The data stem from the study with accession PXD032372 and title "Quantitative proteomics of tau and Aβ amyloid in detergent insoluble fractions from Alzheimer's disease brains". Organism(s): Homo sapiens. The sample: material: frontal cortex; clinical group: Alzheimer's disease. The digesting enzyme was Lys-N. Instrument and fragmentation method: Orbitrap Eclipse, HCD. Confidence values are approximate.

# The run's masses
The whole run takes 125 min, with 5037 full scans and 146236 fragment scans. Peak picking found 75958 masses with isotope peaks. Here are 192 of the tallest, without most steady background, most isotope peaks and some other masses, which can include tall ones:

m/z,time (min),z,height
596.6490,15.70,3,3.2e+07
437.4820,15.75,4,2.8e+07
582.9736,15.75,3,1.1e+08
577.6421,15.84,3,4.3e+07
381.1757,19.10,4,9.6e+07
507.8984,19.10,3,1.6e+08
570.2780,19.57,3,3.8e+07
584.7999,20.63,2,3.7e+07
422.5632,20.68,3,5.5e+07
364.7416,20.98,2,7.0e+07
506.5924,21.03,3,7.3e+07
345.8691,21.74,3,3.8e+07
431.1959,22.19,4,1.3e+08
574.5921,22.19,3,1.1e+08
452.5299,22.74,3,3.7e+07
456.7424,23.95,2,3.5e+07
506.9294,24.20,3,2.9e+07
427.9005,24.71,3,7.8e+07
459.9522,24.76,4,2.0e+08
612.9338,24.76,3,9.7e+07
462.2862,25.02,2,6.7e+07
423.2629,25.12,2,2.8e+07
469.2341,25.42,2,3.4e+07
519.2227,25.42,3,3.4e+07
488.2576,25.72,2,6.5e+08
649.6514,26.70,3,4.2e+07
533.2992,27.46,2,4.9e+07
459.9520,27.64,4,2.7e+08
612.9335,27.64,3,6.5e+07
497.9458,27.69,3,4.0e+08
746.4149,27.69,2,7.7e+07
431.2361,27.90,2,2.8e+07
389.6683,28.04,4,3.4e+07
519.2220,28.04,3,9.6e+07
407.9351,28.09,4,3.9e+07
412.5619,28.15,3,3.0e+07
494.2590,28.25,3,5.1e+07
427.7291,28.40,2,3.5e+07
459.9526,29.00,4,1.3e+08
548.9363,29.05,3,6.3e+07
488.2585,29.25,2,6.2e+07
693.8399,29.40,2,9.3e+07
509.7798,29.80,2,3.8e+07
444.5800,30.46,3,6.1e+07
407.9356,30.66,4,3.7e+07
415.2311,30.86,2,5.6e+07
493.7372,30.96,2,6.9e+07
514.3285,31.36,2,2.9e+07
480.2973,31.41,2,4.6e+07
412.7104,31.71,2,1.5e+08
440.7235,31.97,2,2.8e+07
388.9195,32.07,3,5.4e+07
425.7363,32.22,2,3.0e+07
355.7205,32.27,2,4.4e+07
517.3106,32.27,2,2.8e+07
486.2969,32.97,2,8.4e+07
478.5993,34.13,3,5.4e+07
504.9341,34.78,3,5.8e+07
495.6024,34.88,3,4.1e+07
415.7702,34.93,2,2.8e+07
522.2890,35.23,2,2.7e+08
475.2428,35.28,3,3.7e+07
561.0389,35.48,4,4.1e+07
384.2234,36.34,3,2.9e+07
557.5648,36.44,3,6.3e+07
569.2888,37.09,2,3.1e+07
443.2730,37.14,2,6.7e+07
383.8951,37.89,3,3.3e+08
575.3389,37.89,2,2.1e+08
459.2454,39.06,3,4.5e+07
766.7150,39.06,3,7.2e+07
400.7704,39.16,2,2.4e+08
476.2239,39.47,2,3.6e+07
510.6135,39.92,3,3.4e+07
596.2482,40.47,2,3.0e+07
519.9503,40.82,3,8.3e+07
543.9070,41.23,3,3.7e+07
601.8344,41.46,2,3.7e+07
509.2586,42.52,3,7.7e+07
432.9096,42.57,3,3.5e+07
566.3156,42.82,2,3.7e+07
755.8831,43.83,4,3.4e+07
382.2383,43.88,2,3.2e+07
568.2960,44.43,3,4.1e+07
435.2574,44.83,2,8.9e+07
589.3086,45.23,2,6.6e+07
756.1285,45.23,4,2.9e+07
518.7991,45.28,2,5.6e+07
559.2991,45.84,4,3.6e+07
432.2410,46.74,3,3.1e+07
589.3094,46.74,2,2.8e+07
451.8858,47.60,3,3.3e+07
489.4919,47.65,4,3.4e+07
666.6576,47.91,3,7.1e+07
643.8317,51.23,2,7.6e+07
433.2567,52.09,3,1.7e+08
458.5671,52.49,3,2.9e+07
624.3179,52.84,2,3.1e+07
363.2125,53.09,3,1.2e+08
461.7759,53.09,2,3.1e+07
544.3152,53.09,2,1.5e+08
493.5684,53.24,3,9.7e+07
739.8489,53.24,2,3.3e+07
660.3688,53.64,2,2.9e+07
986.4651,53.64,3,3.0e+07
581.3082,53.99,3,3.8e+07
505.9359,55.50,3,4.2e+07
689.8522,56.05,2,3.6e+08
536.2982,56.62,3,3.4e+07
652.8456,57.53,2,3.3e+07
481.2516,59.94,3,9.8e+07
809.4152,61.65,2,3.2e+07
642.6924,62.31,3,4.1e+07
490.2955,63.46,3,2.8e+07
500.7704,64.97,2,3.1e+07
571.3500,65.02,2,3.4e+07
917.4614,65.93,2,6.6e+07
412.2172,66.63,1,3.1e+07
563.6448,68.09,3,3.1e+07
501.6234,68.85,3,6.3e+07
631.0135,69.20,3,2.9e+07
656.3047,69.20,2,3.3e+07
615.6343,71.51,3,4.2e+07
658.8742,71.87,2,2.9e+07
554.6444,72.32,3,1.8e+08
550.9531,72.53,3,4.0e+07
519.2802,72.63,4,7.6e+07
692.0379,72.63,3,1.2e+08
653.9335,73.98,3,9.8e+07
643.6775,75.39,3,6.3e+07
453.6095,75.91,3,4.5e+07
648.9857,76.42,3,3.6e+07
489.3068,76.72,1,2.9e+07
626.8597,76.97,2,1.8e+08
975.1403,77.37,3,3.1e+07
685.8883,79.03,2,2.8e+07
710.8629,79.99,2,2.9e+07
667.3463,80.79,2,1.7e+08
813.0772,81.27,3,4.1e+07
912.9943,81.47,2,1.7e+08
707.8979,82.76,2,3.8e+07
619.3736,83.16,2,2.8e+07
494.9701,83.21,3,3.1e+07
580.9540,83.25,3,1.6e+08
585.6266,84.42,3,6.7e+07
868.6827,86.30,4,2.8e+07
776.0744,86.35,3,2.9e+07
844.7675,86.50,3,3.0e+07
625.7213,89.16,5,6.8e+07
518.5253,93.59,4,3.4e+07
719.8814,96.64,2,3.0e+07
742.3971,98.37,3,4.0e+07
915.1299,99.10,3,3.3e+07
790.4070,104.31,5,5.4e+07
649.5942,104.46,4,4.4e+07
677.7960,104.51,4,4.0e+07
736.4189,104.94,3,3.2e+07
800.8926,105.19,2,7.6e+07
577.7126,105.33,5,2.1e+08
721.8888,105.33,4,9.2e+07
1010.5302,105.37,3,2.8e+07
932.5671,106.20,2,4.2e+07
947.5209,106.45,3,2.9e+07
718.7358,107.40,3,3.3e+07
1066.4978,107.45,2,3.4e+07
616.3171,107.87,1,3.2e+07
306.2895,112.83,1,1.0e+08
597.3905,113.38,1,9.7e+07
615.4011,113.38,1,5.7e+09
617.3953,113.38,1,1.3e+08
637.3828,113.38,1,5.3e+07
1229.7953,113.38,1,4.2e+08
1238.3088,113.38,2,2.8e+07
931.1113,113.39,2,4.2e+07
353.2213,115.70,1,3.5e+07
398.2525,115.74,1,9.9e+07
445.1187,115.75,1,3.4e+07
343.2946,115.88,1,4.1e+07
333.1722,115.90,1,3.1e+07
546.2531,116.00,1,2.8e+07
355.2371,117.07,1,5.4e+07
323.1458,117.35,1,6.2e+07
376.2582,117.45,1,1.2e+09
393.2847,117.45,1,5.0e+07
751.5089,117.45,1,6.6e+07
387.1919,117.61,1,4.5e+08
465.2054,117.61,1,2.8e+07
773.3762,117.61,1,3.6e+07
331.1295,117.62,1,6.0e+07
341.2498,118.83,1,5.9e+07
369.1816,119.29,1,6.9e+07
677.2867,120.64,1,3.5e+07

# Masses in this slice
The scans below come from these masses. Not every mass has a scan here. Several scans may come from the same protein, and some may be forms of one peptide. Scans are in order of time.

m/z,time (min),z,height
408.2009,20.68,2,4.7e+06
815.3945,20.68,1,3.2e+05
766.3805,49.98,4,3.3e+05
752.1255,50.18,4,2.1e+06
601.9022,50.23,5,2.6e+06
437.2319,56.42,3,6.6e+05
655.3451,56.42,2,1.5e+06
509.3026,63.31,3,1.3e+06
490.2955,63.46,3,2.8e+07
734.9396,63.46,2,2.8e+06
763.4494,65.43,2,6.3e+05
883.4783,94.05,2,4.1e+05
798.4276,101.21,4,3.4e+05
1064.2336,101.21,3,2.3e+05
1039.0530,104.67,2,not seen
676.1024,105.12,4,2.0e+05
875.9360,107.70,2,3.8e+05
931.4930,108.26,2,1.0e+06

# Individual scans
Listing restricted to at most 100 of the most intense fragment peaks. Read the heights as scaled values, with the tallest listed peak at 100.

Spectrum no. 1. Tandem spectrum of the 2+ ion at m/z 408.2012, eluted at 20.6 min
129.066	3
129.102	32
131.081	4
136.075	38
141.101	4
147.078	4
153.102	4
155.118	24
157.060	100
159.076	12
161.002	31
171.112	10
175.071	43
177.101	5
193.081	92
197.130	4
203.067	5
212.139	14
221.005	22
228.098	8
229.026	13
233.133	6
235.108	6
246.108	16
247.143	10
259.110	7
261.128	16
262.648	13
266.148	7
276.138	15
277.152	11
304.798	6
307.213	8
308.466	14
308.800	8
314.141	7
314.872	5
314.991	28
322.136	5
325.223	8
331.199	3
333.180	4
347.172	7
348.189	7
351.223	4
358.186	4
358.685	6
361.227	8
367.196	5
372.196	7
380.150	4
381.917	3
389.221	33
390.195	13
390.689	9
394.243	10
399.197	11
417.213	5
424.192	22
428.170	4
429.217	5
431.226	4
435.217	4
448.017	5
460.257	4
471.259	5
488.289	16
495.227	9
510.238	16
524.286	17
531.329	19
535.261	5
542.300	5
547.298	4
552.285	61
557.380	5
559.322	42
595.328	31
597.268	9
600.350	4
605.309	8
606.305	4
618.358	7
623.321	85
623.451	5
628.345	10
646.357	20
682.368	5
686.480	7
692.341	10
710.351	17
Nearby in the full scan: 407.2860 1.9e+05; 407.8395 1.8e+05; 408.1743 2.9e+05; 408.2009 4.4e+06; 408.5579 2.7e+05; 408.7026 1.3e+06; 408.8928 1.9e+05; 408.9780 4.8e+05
Peptide candidates:
1) KM[Oxidation]IYASS (firm)
Protein: Cofilin-1 (CFL1, P23528) (or a close relative)
Identified fragments: Y immonium (136.075); y2-H2O (175.071); y2 (193.081); b2-CH4SO (212.139); y3-H2O (246.108); b2-NH3 (259.110); b2 (276.138); internal-YAS (322.136); b3-CH4SO (325.223); internal-IYA (348.189); a3 (361.227); b3-NH3 (372.196); b3 (389.221); precursor-H2O^2 (399.197); internal-M[Oxidation]IY (424.192); b4-CH4SO (488.289); internal-M[Oxidation]IYA (495.227); a4 (524.286); b4-NH3 (535.261); b4 (552.285); b5-CH4SO (559.322); a5 (595.328); b5-H2O (605.309); b5 (623.321); b6-CH4SO (646.357); b6-H2O (692.341); b6 (710.351)

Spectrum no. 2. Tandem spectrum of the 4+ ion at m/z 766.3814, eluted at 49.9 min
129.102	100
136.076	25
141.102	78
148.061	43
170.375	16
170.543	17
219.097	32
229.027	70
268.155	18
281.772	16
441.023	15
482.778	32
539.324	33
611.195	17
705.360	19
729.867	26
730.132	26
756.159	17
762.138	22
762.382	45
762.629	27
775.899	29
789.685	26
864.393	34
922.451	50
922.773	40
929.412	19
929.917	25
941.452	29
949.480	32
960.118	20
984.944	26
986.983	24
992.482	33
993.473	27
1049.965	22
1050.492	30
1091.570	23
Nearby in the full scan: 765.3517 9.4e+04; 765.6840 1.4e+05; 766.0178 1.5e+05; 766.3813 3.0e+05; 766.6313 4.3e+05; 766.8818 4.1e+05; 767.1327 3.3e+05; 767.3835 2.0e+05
Peptide candidates:
1) KLTGIKH[Carbamidomethyl]ELQANC[Carbamidomethyl]YEEVKDRC[Carbamidomethyl]TLAE (speculative)
2) KLTGIK[Carbamidomethyl]HELQANC[Carbamidomethyl]YEEVKDRC[Carbamidomethyl]TLAE (speculative)
3) KLTGIKHE[Carbamidomethyl]LQANC[Carbamidomethyl]YEEVKDRC[Carbamidomethyl]TLAE (speculative)
Positional isomers that this scan does not fully resolve.
Protein: Cofilin-1 (CFL1, P23528), if the peptide is right
Identified fragments for the first candidate: Y immonium (136.076); y1 (148.061); y2 (219.097); b8^2 (482.778); b9^2 (539.324); precursor-NH3^4 (762.138); b13^2 (775.899); y7 (864.393); y15^2 (929.412); y15^2 isotope (929.917); y16-NH3^2 (984.944); y8 (992.482); y17^2 (1049.965); y9 (1091.570)

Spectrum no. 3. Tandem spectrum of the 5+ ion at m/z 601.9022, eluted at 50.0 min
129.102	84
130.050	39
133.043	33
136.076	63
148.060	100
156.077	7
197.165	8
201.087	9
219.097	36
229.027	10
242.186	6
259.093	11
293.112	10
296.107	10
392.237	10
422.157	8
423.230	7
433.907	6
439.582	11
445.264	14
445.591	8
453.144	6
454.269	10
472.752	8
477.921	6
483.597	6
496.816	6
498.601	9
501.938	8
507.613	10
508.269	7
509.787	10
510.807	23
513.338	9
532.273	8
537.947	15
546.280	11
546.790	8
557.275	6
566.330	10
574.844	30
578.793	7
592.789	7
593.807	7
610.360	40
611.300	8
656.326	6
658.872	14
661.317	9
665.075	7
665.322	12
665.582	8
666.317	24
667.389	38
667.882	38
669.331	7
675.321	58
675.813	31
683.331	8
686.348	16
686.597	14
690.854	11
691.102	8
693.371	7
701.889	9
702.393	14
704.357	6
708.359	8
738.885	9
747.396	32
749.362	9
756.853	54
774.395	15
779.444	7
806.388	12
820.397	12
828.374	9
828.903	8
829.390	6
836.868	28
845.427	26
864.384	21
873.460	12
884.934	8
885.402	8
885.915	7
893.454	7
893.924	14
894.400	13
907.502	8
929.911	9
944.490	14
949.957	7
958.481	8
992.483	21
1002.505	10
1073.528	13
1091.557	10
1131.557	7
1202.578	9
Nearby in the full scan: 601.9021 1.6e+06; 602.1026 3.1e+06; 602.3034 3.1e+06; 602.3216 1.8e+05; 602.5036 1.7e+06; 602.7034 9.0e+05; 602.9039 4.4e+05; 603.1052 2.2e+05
Peptide candidates:
1) KLTGIKHELQANC[Carbamidomethyl]YEEVKDRC[Carbamidomethyl]TLAE (firm)
Protein: Cofilin-1 (CFL1, P23528)
Identified fragments: y1-H2O (130.050); C(cam) immonium (133.043); Y immonium (136.076); y1 (148.060); y2-H2O (201.087); y2 (219.097); b2 (242.186); internal-EE (259.093); internal-YE (293.112); internal-YEE (422.157); internal-C[Carbamidomethyl]YE (453.144); b8^2 (454.269); b13^3 (498.601); b9^2 (510.807); b5 (513.338); y9^2 (546.280); b10-NH3^2 (566.330); b10^2 (574.844); b11^2 (610.360); b12-NH3^2 (658.872); y11-H2O^2 (666.317); b12^2 (667.389); y11^2 (675.321); b13-NH3^2 (738.885); b13^2 (747.396); y6 (749.362); y12^2 (756.853); y13^2 (836.868); y7 (864.384); b15-NH3^2 (884.934); b15^2 (893.454); y8 (992.483); precursor^3 (1002.505); y9-H2O (1073.528); y9 (1091.557); y10-H2O (1202.578)

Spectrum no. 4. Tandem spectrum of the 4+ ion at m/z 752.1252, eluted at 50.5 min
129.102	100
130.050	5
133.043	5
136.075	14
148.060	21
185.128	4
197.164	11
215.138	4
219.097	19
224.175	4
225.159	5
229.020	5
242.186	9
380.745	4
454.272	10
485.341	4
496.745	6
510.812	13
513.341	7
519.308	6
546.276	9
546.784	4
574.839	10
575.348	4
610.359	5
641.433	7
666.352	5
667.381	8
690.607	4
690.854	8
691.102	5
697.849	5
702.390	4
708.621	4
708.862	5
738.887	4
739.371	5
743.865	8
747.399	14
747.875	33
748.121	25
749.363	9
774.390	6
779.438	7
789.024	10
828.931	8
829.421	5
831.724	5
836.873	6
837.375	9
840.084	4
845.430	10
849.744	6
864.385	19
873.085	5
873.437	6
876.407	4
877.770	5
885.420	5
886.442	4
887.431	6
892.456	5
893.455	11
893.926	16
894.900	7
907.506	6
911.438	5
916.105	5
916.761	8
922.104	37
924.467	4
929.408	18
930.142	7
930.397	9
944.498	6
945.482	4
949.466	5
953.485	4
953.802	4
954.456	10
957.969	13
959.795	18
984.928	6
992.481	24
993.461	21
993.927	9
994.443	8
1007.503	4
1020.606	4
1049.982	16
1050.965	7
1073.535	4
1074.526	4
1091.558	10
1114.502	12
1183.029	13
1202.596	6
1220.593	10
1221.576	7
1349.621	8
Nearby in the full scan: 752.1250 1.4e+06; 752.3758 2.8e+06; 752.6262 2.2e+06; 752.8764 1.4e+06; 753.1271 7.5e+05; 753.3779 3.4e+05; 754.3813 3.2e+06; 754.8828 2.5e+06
Same neutral mass as scan 3, at another charge and at about the same time. Recurring here: that scan's y1, y2, y6, y7, y8, y9, y9^2 and y13^2.
Peptide candidates:
1) KLTGIKHELQANC[Carbamidomethyl]YEEVKDRC[Carbamidomethyl]TLAE (firm)
Protein: Cofilin-1 (CFL1, P23528)
Identified fragments: y1-H2O (130.050); C(cam) immonium (133.043); Y immonium (136.075); y1 (148.060); internal-LA (185.128); internal-LT (215.138); y2 (219.097); b2-H2O (224.175); b2-NH3 (225.159); b2 (242.186); b7-H2O^2 (380.745); b8^2 (454.272); a5 (485.341); y8^2 (496.745); b9^2 (510.812); b5 (513.341); y9^2 (546.276); b10^2 (574.839); b11^2 (610.359); b6 (641.433); b12^2 (667.381); b13-NH3^2 (738.887); b13^2 (747.399); precursor-NH3^4 (747.875); precursor-NH3^4 isotope (748.121); y6 (749.363); y19^3 (789.024); b14^2 (828.931); y20^3 (831.724); y13^2 (836.873); y13^2 isotope (837.375); y7 (864.385); b15^2 (893.455); y23^3 (922.104); y15^2 (929.408); b16-NH3^2 (949.466); b24^3 (953.485); b16^2 (957.969); y24^3 (959.795); y16-NH3^2 (984.928); y8 (992.481); b17^2 (1007.503); b9 (1020.606); y17^2 (1049.982); y9-H2O (1073.535); y9-NH3 (1074.526); y9 (1091.558); y18^2 (1114.502); y19^2 (1183.029); y10-H2O (1202.596); y10 (1220.593); y11 (1349.621)

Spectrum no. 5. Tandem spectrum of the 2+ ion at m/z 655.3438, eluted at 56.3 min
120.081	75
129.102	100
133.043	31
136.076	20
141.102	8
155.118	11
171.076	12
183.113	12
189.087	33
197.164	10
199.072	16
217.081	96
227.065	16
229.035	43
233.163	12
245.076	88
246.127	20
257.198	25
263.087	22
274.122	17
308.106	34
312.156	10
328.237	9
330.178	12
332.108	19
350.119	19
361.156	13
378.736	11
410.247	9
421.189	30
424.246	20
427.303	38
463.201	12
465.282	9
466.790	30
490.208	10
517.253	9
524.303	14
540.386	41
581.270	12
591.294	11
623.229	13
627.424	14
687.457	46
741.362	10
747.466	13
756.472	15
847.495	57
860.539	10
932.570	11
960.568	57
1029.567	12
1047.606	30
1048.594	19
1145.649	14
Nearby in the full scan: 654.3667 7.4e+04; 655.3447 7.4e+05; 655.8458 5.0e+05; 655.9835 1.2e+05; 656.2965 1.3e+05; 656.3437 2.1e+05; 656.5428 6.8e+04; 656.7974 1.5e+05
Peptide candidates:
1) KKAVLFC[Carbamidomethyl]LSED (firm)
Protein: Cofilin-1 (CFL1, P23528)
Identified fragments: F immonium (120.081); C(cam) immonium (133.043); internal-SE-CO (189.087); internal-SE-H2O (199.072); internal-SE (217.081); y2-H2O (245.076); internal-C[Carbamidomethyl]L-CO (246.127); b2 (257.198); y2 (263.087); internal-C[Carbamidomethyl]L (274.122); internal-FC[Carbamidomethyl] (308.106); b3 (328.237); y3-H2O (332.108); y3 (350.119); internal-C[Carbamidomethyl]LS (361.156); internal-LFC[Carbamidomethyl] (421.189); b7^2 (424.246); b4 (427.303); y4 (463.201); b9^2 (524.303); b5 (540.386); y10^2 (591.294); y5 (623.229); b6 (687.457); b7 (847.495); a8 (932.570); b8 (960.568); b9 (1047.606)

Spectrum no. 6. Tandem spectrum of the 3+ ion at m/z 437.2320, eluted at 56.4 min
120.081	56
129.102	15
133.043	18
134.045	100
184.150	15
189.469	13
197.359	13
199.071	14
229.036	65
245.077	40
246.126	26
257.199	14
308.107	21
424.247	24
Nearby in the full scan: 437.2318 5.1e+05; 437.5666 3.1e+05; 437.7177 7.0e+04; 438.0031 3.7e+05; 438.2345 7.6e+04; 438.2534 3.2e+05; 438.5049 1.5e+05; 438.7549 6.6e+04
Peptide candidates:
1) KKAVLFC[Carbamidomethyl]LSED (good)
Protein: Cofilin-1 (CFL1, P23528)
Identified fragments: F immonium (120.081); b2^2 (129.102); C(cam) immonium (133.043); y1 (134.045); y2-H2O (245.077); b2 (257.199); internal-FC[Carbamidomethyl] (308.107); b7^2 (424.247)

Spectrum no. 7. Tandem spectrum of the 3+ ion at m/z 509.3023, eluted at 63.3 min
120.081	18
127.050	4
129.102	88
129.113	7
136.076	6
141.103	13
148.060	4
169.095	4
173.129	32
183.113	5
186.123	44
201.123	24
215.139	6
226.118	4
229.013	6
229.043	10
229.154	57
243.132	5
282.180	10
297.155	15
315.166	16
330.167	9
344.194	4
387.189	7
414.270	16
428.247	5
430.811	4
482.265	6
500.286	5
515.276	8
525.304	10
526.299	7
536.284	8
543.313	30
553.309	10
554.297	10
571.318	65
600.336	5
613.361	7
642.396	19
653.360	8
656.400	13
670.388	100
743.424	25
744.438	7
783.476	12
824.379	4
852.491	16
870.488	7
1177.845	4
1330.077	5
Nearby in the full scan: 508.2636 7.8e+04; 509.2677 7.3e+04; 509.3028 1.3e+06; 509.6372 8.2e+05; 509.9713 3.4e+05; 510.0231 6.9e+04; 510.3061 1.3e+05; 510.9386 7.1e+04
Peptide candidates:
1) [Carbamidomethyl]-KLGGSAVISLEGKPL (fair)
2) K[Carbamidomethyl]LGGSAVISLEGKPL (speculative)
Positional isomers that this scan does not fully resolve.
Protein: Cofilin-1 (CFL1, P23528)
Identified fragments for the first candidate: b2-H2O^2 (141.103); internal-IS-CO (173.129); internal-IS-H2O (183.113); b1 (186.123); internal-IS (201.123); internal-LE-CO (215.139); y2 (229.154); internal-LE (243.132); b2-NH3 (282.180); internal-EGK-H2O (297.155); internal-EGK (315.166); internal-SLE (330.167); internal-SLEG (387.189); y4 (414.270); internal-LEGK (428.247); b5 (500.286); y5-H2O (525.304); y5 (543.313); b6-H2O (553.309); b6-NH3 (554.297); b6 (571.318); a7 (642.396); b7-NH3 (653.360); y6 (656.400); b7 (670.388); y7 (743.424); b8 (783.476); b9-H2O (852.491)

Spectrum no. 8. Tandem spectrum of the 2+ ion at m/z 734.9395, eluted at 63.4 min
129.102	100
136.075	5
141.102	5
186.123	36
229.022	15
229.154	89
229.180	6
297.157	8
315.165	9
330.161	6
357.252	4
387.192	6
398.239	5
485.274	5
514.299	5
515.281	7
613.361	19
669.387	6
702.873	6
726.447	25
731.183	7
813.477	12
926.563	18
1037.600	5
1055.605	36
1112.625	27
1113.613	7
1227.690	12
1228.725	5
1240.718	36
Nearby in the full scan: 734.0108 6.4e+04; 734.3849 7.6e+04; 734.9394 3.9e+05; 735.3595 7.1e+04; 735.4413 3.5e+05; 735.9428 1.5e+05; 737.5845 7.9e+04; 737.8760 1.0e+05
Peptide candidates:
1) KLGGSAVISLEGKPL (firm)
Protein: Cofilin-1 (CFL1, P23528)
Identified fragments: internal-GK (186.123); y2 (229.154); internal-EGK-H2O (297.157); internal-EGK (315.165); internal-SLE (330.161); y3 (357.252); b9-H2O^2 (398.239); b6 (514.299); b7 (613.361); b14^2 (669.387); b8 (726.447); b9 (813.477); b10 (926.563); b11-H2O (1037.600); b11 (1055.605); b12 (1112.625); y13 (1227.690); b13 (1240.718)

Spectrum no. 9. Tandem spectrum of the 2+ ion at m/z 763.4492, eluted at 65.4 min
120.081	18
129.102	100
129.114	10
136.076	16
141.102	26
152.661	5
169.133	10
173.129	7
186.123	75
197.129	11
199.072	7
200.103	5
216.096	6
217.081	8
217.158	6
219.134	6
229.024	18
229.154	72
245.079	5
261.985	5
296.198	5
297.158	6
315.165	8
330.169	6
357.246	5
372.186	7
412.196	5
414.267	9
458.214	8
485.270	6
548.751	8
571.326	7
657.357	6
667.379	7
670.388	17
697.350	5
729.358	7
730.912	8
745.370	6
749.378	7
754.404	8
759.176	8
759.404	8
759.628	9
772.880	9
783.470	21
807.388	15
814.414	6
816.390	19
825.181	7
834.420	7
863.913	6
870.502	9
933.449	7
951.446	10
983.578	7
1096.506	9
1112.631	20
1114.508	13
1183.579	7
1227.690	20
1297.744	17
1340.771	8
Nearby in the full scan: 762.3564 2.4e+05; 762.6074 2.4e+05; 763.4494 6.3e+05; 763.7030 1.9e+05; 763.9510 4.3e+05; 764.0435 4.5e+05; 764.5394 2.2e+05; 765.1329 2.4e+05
Compared with scan 8, the neutral mass is about 57.02 Da heavier. Shared peaks include scan 8's y2, y3 and y13. Shifted by that mass: that scan's b6 to 571.326, b7 to 670.388, b8 to 783.470, b9 to 870.502, b10 to 983.578.
Peptide candidates:
1) K[Carbamidomethyl]LGGSAVISLEGKPL (fair)
2) [Carbamidomethyl]-KLGGSAVISLEGKPL (speculative)
Positional isomers that this scan does not fully resolve.
Protein: Cofilin-1 (CFL1, P23528)
Identified fragments for the first candidate: internal-GSA (216.096); y2 (229.154); internal-EGK (315.165); y3 (357.246); y4 (414.267); b6 (571.326); b7 (670.388); b8 (783.470); b9 (870.502); b10 (983.578); b11 (1112.631); y13 (1227.690); b13 (1297.744); y14 (1340.771)

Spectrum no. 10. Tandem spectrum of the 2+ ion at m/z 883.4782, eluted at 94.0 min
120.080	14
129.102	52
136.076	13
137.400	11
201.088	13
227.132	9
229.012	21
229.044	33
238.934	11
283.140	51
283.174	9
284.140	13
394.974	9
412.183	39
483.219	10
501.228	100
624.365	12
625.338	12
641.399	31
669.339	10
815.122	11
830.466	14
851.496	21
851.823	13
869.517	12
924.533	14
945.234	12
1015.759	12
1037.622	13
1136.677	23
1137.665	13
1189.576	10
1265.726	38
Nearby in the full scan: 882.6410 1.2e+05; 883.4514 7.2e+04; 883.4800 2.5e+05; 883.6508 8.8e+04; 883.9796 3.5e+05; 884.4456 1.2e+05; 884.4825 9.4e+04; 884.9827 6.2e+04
Peptide candidates:
1) KTLANLPWIVEPGQEA (good)
Protein: Isoform 2 of Ankyrin repeat and sterile alpha motif domain-containing protein 1B (ANKS1B, Q7Z6G8-2) (or a close relative)
Identified fragments: y2-H2O (201.088); internal-PGQ (283.140); internal-EPGQ (412.183); y5-H2O (483.219); y5 (501.228); b6-NH3 (624.365); internal-PWIVE (625.338); b6 (641.399); b8 (924.533); b9 (1037.622); b10 (1136.677); b11 (1265.726)

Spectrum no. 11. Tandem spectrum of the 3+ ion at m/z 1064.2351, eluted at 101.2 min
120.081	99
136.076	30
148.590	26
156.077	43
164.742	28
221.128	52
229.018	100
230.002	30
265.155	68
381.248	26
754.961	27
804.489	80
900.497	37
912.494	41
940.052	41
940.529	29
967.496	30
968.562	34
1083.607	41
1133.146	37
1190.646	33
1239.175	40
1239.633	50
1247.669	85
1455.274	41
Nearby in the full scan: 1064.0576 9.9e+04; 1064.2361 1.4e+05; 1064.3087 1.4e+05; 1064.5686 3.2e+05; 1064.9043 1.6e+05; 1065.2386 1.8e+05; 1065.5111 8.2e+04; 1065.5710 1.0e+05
Peptide candidates:
1) KKNIILEEGKEILVGDVGQTVDDPYATFV (tentative)
Protein: Cofilin-1 (CFL1, P23528), if the peptide is right
Identified fragments: F immonium (120.081); Y immonium (136.076); y2 (265.155); b13^2 (754.961); b14^2 (804.489); b17^2 (940.052); b8 (968.562); b23-NH3^2 (1239.175); b23^2 (1247.669); b27-NH3^2 (1455.274)

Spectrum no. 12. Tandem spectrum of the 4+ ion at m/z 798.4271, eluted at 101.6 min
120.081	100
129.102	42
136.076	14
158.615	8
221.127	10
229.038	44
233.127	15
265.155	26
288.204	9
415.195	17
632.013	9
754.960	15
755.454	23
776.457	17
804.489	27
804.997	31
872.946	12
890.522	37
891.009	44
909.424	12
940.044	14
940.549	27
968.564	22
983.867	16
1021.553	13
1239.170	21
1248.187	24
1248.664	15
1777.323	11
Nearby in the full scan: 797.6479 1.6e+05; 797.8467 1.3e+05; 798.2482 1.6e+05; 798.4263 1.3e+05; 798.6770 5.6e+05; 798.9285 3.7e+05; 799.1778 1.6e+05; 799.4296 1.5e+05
Peptide candidates:
1) KKNIILEEGKEILVGDVGQTVDDPYATFV (good)
Protein: Cofilin-1 (CFL1, P23528)
Identified fragments: F immonium (120.081); b2^2 (129.102); Y immonium (136.076); y2 (265.155); b13^2 (754.960); b14^2 (804.489); b14^2 isotope (804.997); b16^2 (890.522); b17^2 (940.044); b17^2 isotope (940.549); b8 (968.564); y28^3 (1021.553); b23-NH3^2 (1239.170)

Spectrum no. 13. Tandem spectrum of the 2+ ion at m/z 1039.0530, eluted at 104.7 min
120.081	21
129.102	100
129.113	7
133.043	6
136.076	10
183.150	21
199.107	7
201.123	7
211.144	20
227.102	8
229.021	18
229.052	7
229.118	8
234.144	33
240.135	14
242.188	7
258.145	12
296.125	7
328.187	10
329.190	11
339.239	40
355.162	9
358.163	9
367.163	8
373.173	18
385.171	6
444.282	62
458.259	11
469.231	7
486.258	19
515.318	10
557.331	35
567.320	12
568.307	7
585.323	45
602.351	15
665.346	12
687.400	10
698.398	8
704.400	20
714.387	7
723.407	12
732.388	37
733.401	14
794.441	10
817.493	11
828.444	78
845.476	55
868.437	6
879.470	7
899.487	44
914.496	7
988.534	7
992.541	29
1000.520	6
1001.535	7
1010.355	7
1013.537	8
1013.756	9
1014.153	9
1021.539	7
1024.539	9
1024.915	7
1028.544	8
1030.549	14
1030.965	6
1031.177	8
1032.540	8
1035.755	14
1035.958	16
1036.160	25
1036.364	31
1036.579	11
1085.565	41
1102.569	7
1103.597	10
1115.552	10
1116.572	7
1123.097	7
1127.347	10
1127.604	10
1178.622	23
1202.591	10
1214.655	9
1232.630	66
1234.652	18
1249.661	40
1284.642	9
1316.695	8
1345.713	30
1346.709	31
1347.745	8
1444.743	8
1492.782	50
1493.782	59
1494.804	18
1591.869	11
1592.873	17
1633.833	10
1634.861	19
Peptide candidates:
1) KEDLVFIFWAPESAPLKS (firm)
Protein: Cofilin-1 (CFL1, P23528) (or a close relative)
Identified fragments: F immonium (120.081); internal-PL-CO (183.150); internal-PE-CO (199.107); internal-DL-CO (201.123); internal-PL (211.144); internal-PE (227.102); internal-DL (229.118); y2 (234.144); b2-H2O (240.135); internal-LK (242.188); b2 (258.145); internal-DLV (328.187); internal-PLK (339.239); b3-H2O (355.162); internal-EDL (358.163); b3 (373.173); internal-APES (385.171); y4 (444.282); a4 (458.259); b4-NH3 (469.231); b4 (486.258); y5 (515.318); a5 (557.331); b5-H2O (567.320); b5-NH3 (568.307); b5 (585.323); y6 (602.351); b11-NH3^2 (665.346); a6 (704.400); b6-H2O (714.387); b6 (732.388); y8 (828.444); b7 (845.476); y9 (899.487); b8 (992.541); precursor-NH3^2 (1030.549); y10 (1085.565); b9 (1178.622); y11 (1232.630); b10 (1249.661); y12 (1345.713); b11 (1346.709); y13 (1492.782); y13 isotope (1493.782); y14 (1591.869); y14 isotope (1592.873); b14 (1633.833)

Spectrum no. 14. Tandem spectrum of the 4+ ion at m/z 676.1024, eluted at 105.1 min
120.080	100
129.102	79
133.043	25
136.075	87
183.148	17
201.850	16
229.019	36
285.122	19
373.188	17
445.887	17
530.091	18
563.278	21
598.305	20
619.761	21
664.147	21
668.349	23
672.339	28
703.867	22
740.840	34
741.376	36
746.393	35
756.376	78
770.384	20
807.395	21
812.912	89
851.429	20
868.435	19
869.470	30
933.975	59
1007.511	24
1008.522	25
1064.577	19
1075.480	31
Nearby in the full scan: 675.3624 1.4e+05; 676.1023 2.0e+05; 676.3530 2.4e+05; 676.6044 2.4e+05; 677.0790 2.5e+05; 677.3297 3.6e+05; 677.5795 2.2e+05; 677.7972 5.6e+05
Peptide candidates:
1) KKTEEPPRDFDPALLEFLVC[Carbamidomethyl]PLS (good)
Protein: Protein preY, mitochondrial (PYURF, Q96I23)
Identified fragments: F immonium (120.080); b2^2 (129.102); C(cam) immonium (133.043); internal-LVC[Carbamidomethyl] (373.188); b11^2 (672.339); b13^2 (756.376); b14^2 (812.912); b15^2 (869.470); b16^2 (933.975); b17^2 (1007.511)

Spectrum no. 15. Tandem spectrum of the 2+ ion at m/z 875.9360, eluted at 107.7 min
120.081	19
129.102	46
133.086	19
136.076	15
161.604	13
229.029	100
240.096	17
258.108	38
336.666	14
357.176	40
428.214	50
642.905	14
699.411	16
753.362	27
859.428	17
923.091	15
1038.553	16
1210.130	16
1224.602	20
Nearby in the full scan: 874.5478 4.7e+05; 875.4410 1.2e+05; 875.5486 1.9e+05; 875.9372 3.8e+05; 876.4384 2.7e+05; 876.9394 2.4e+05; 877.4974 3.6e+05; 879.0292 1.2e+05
Peptide candidates:
1) [Acetyl]-ASGVAVSDGVIKVFNDM (good)
Protein: Cofilin-1 (CFL1, P23528)
Identified fragments: F immonium (120.081); b3-H2O (240.096); b3 (258.108); b4 (357.176); b5 (428.214); y6 (753.362); y11 (1224.602)

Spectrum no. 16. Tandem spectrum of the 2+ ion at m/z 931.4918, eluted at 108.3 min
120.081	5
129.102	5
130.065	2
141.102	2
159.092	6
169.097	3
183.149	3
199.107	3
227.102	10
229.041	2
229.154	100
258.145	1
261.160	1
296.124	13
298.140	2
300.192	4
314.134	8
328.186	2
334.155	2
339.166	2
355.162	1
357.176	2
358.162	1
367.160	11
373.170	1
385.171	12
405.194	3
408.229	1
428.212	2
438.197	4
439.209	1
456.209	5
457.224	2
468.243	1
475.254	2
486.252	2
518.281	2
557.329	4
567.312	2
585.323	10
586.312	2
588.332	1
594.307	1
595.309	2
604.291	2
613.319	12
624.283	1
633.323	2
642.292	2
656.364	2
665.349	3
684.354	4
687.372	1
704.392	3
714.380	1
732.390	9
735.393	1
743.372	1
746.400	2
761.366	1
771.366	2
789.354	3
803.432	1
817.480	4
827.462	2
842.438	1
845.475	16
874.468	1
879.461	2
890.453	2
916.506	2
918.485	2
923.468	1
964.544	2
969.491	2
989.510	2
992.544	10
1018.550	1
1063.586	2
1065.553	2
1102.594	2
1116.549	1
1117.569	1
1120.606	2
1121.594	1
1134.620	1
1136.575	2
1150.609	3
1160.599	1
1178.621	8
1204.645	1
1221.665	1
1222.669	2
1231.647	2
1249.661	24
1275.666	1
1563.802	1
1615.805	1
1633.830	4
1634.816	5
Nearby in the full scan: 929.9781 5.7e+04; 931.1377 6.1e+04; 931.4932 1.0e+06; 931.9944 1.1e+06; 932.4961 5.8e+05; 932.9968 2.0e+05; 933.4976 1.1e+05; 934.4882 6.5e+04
Against scan 13, the neutral mass is about 215.12 Da lighter. The peaks in common include scan 13's b4, b5, b6, b7, b8, b9, b10 and b14. Moved by the same mass: scan 13's y4 to 229.154 (y2 here), y5 to 300.192 (y3 here), y8 to 613.319 (y6 here), y9 to 684.354 (y7 here).
Peptide candidates:
1) KEDLVFIFWAPESAPL (firm)
Protein: Cofilin-1 (CFL1, P23528) (or a close relative)
Identified fragments: F immonium (120.081); internal-AP-CO (141.102); W immonium (159.092); internal-AP (169.097); internal-PE-CO (199.107); internal-PE (227.102); y2 (229.154); b2 (258.145); internal-FI (261.160); internal-PES-H2O (296.124); internal-APE (298.140); y3 (300.192); internal-PES (314.134); internal-DLV (328.186); internal-FW (334.155); b3-H2O (355.162); internal-EDL (358.162); b3 (373.170); internal-APES (385.171); internal-FWA (405.194); internal-FIF (408.229); b4-H2O (468.243); internal-DLVF (475.254); b4 (486.252); a5 (557.329); b5-H2O (567.312); b5 (585.323); internal-FIFW (594.307); y6-H2O (595.309); y6 (613.319); b11-NH3^2 (665.349); y7 (684.354); a6 (704.392); b6-H2O (714.380); b6 (732.390); a7 (817.480); b7-H2O (827.462); b7 (845.475); a8 (964.544); b8 (992.544); b9 (1178.621); a10 (1221.665); a10 isotope (1222.669); b10-H2O (1231.647); b10 (1249.661); b14-H2O (1615.805); b14 (1633.830)

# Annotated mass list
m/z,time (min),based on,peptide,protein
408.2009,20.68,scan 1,KM[Oxidation]IYASS,CFL1 (or a close relative)
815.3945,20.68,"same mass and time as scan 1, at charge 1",KM[Oxidation]IYASS,CFL1 (or a close relative)
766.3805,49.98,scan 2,KLTGIKH[Carbamidomethyl]ELQANC[Carbamidomethyl]YEEVKDRC[Carbamidomethyl]TLAE (only a guess),"CFL1, if the peptide is right"
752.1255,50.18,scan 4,KLTGIKHELQANC[Carbamidomethyl]YEEVKDRC[Carbamidomethyl]TLAE,CFL1
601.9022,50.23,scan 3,KLTGIKHELQANC[Carbamidomethyl]YEEVKDRC[Carbamidomethyl]TLAE,CFL1
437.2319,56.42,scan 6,KKAVLFC[Carbamidomethyl]LSED,CFL1
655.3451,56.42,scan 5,KKAVLFC[Carbamidomethyl]LSED,CFL1
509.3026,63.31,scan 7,[Carbamidomethyl]-KLGGSAVISLEGKPL (site uncertain),CFL1
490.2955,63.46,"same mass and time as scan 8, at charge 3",KLGGSAVISLEGKPL,CFL1
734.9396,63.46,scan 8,KLGGSAVISLEGKPL,CFL1
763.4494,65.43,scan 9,K[Carbamidomethyl]LGGSAVISLEGKPL (site uncertain),CFL1
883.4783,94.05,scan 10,KTLANLPWIVEPGQEA,ANKS1B (or a close relative)
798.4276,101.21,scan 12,KKNIILEEGKEILVGDVGQTVDDPYATFV,CFL1
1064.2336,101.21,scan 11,KKNIILEEGKEILVGDVGQTVDDPYATFV (uncertain),"CFL1, if the peptide is right"
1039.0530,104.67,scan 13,KEDLVFIFWAPESAPLKS,CFL1 (or a close relative)
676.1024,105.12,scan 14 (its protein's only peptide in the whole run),KKTEEPPRDFDPALLEFLVC[Carbamidomethyl]PLS,PYURF (rests on one peptide)
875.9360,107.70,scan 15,[Acetyl]-ASGVAVSDGVIKVFNDM,CFL1
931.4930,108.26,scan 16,KEDLVFIFWAPESAPL,CFL1 (or a close relative)

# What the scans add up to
- Scans 1, 3, 4, 5, 6, 7, 8, 9, 12, 13, 15 and 16: 8 peptides of Cofilin-1 (CFL1, P23528). These scans cover residues 2-18, 33-72, 96-120 and 127-166 of its 166 residues. 3 of the peptides could also come from a close relative. Scans 2 and 11 may belong here too.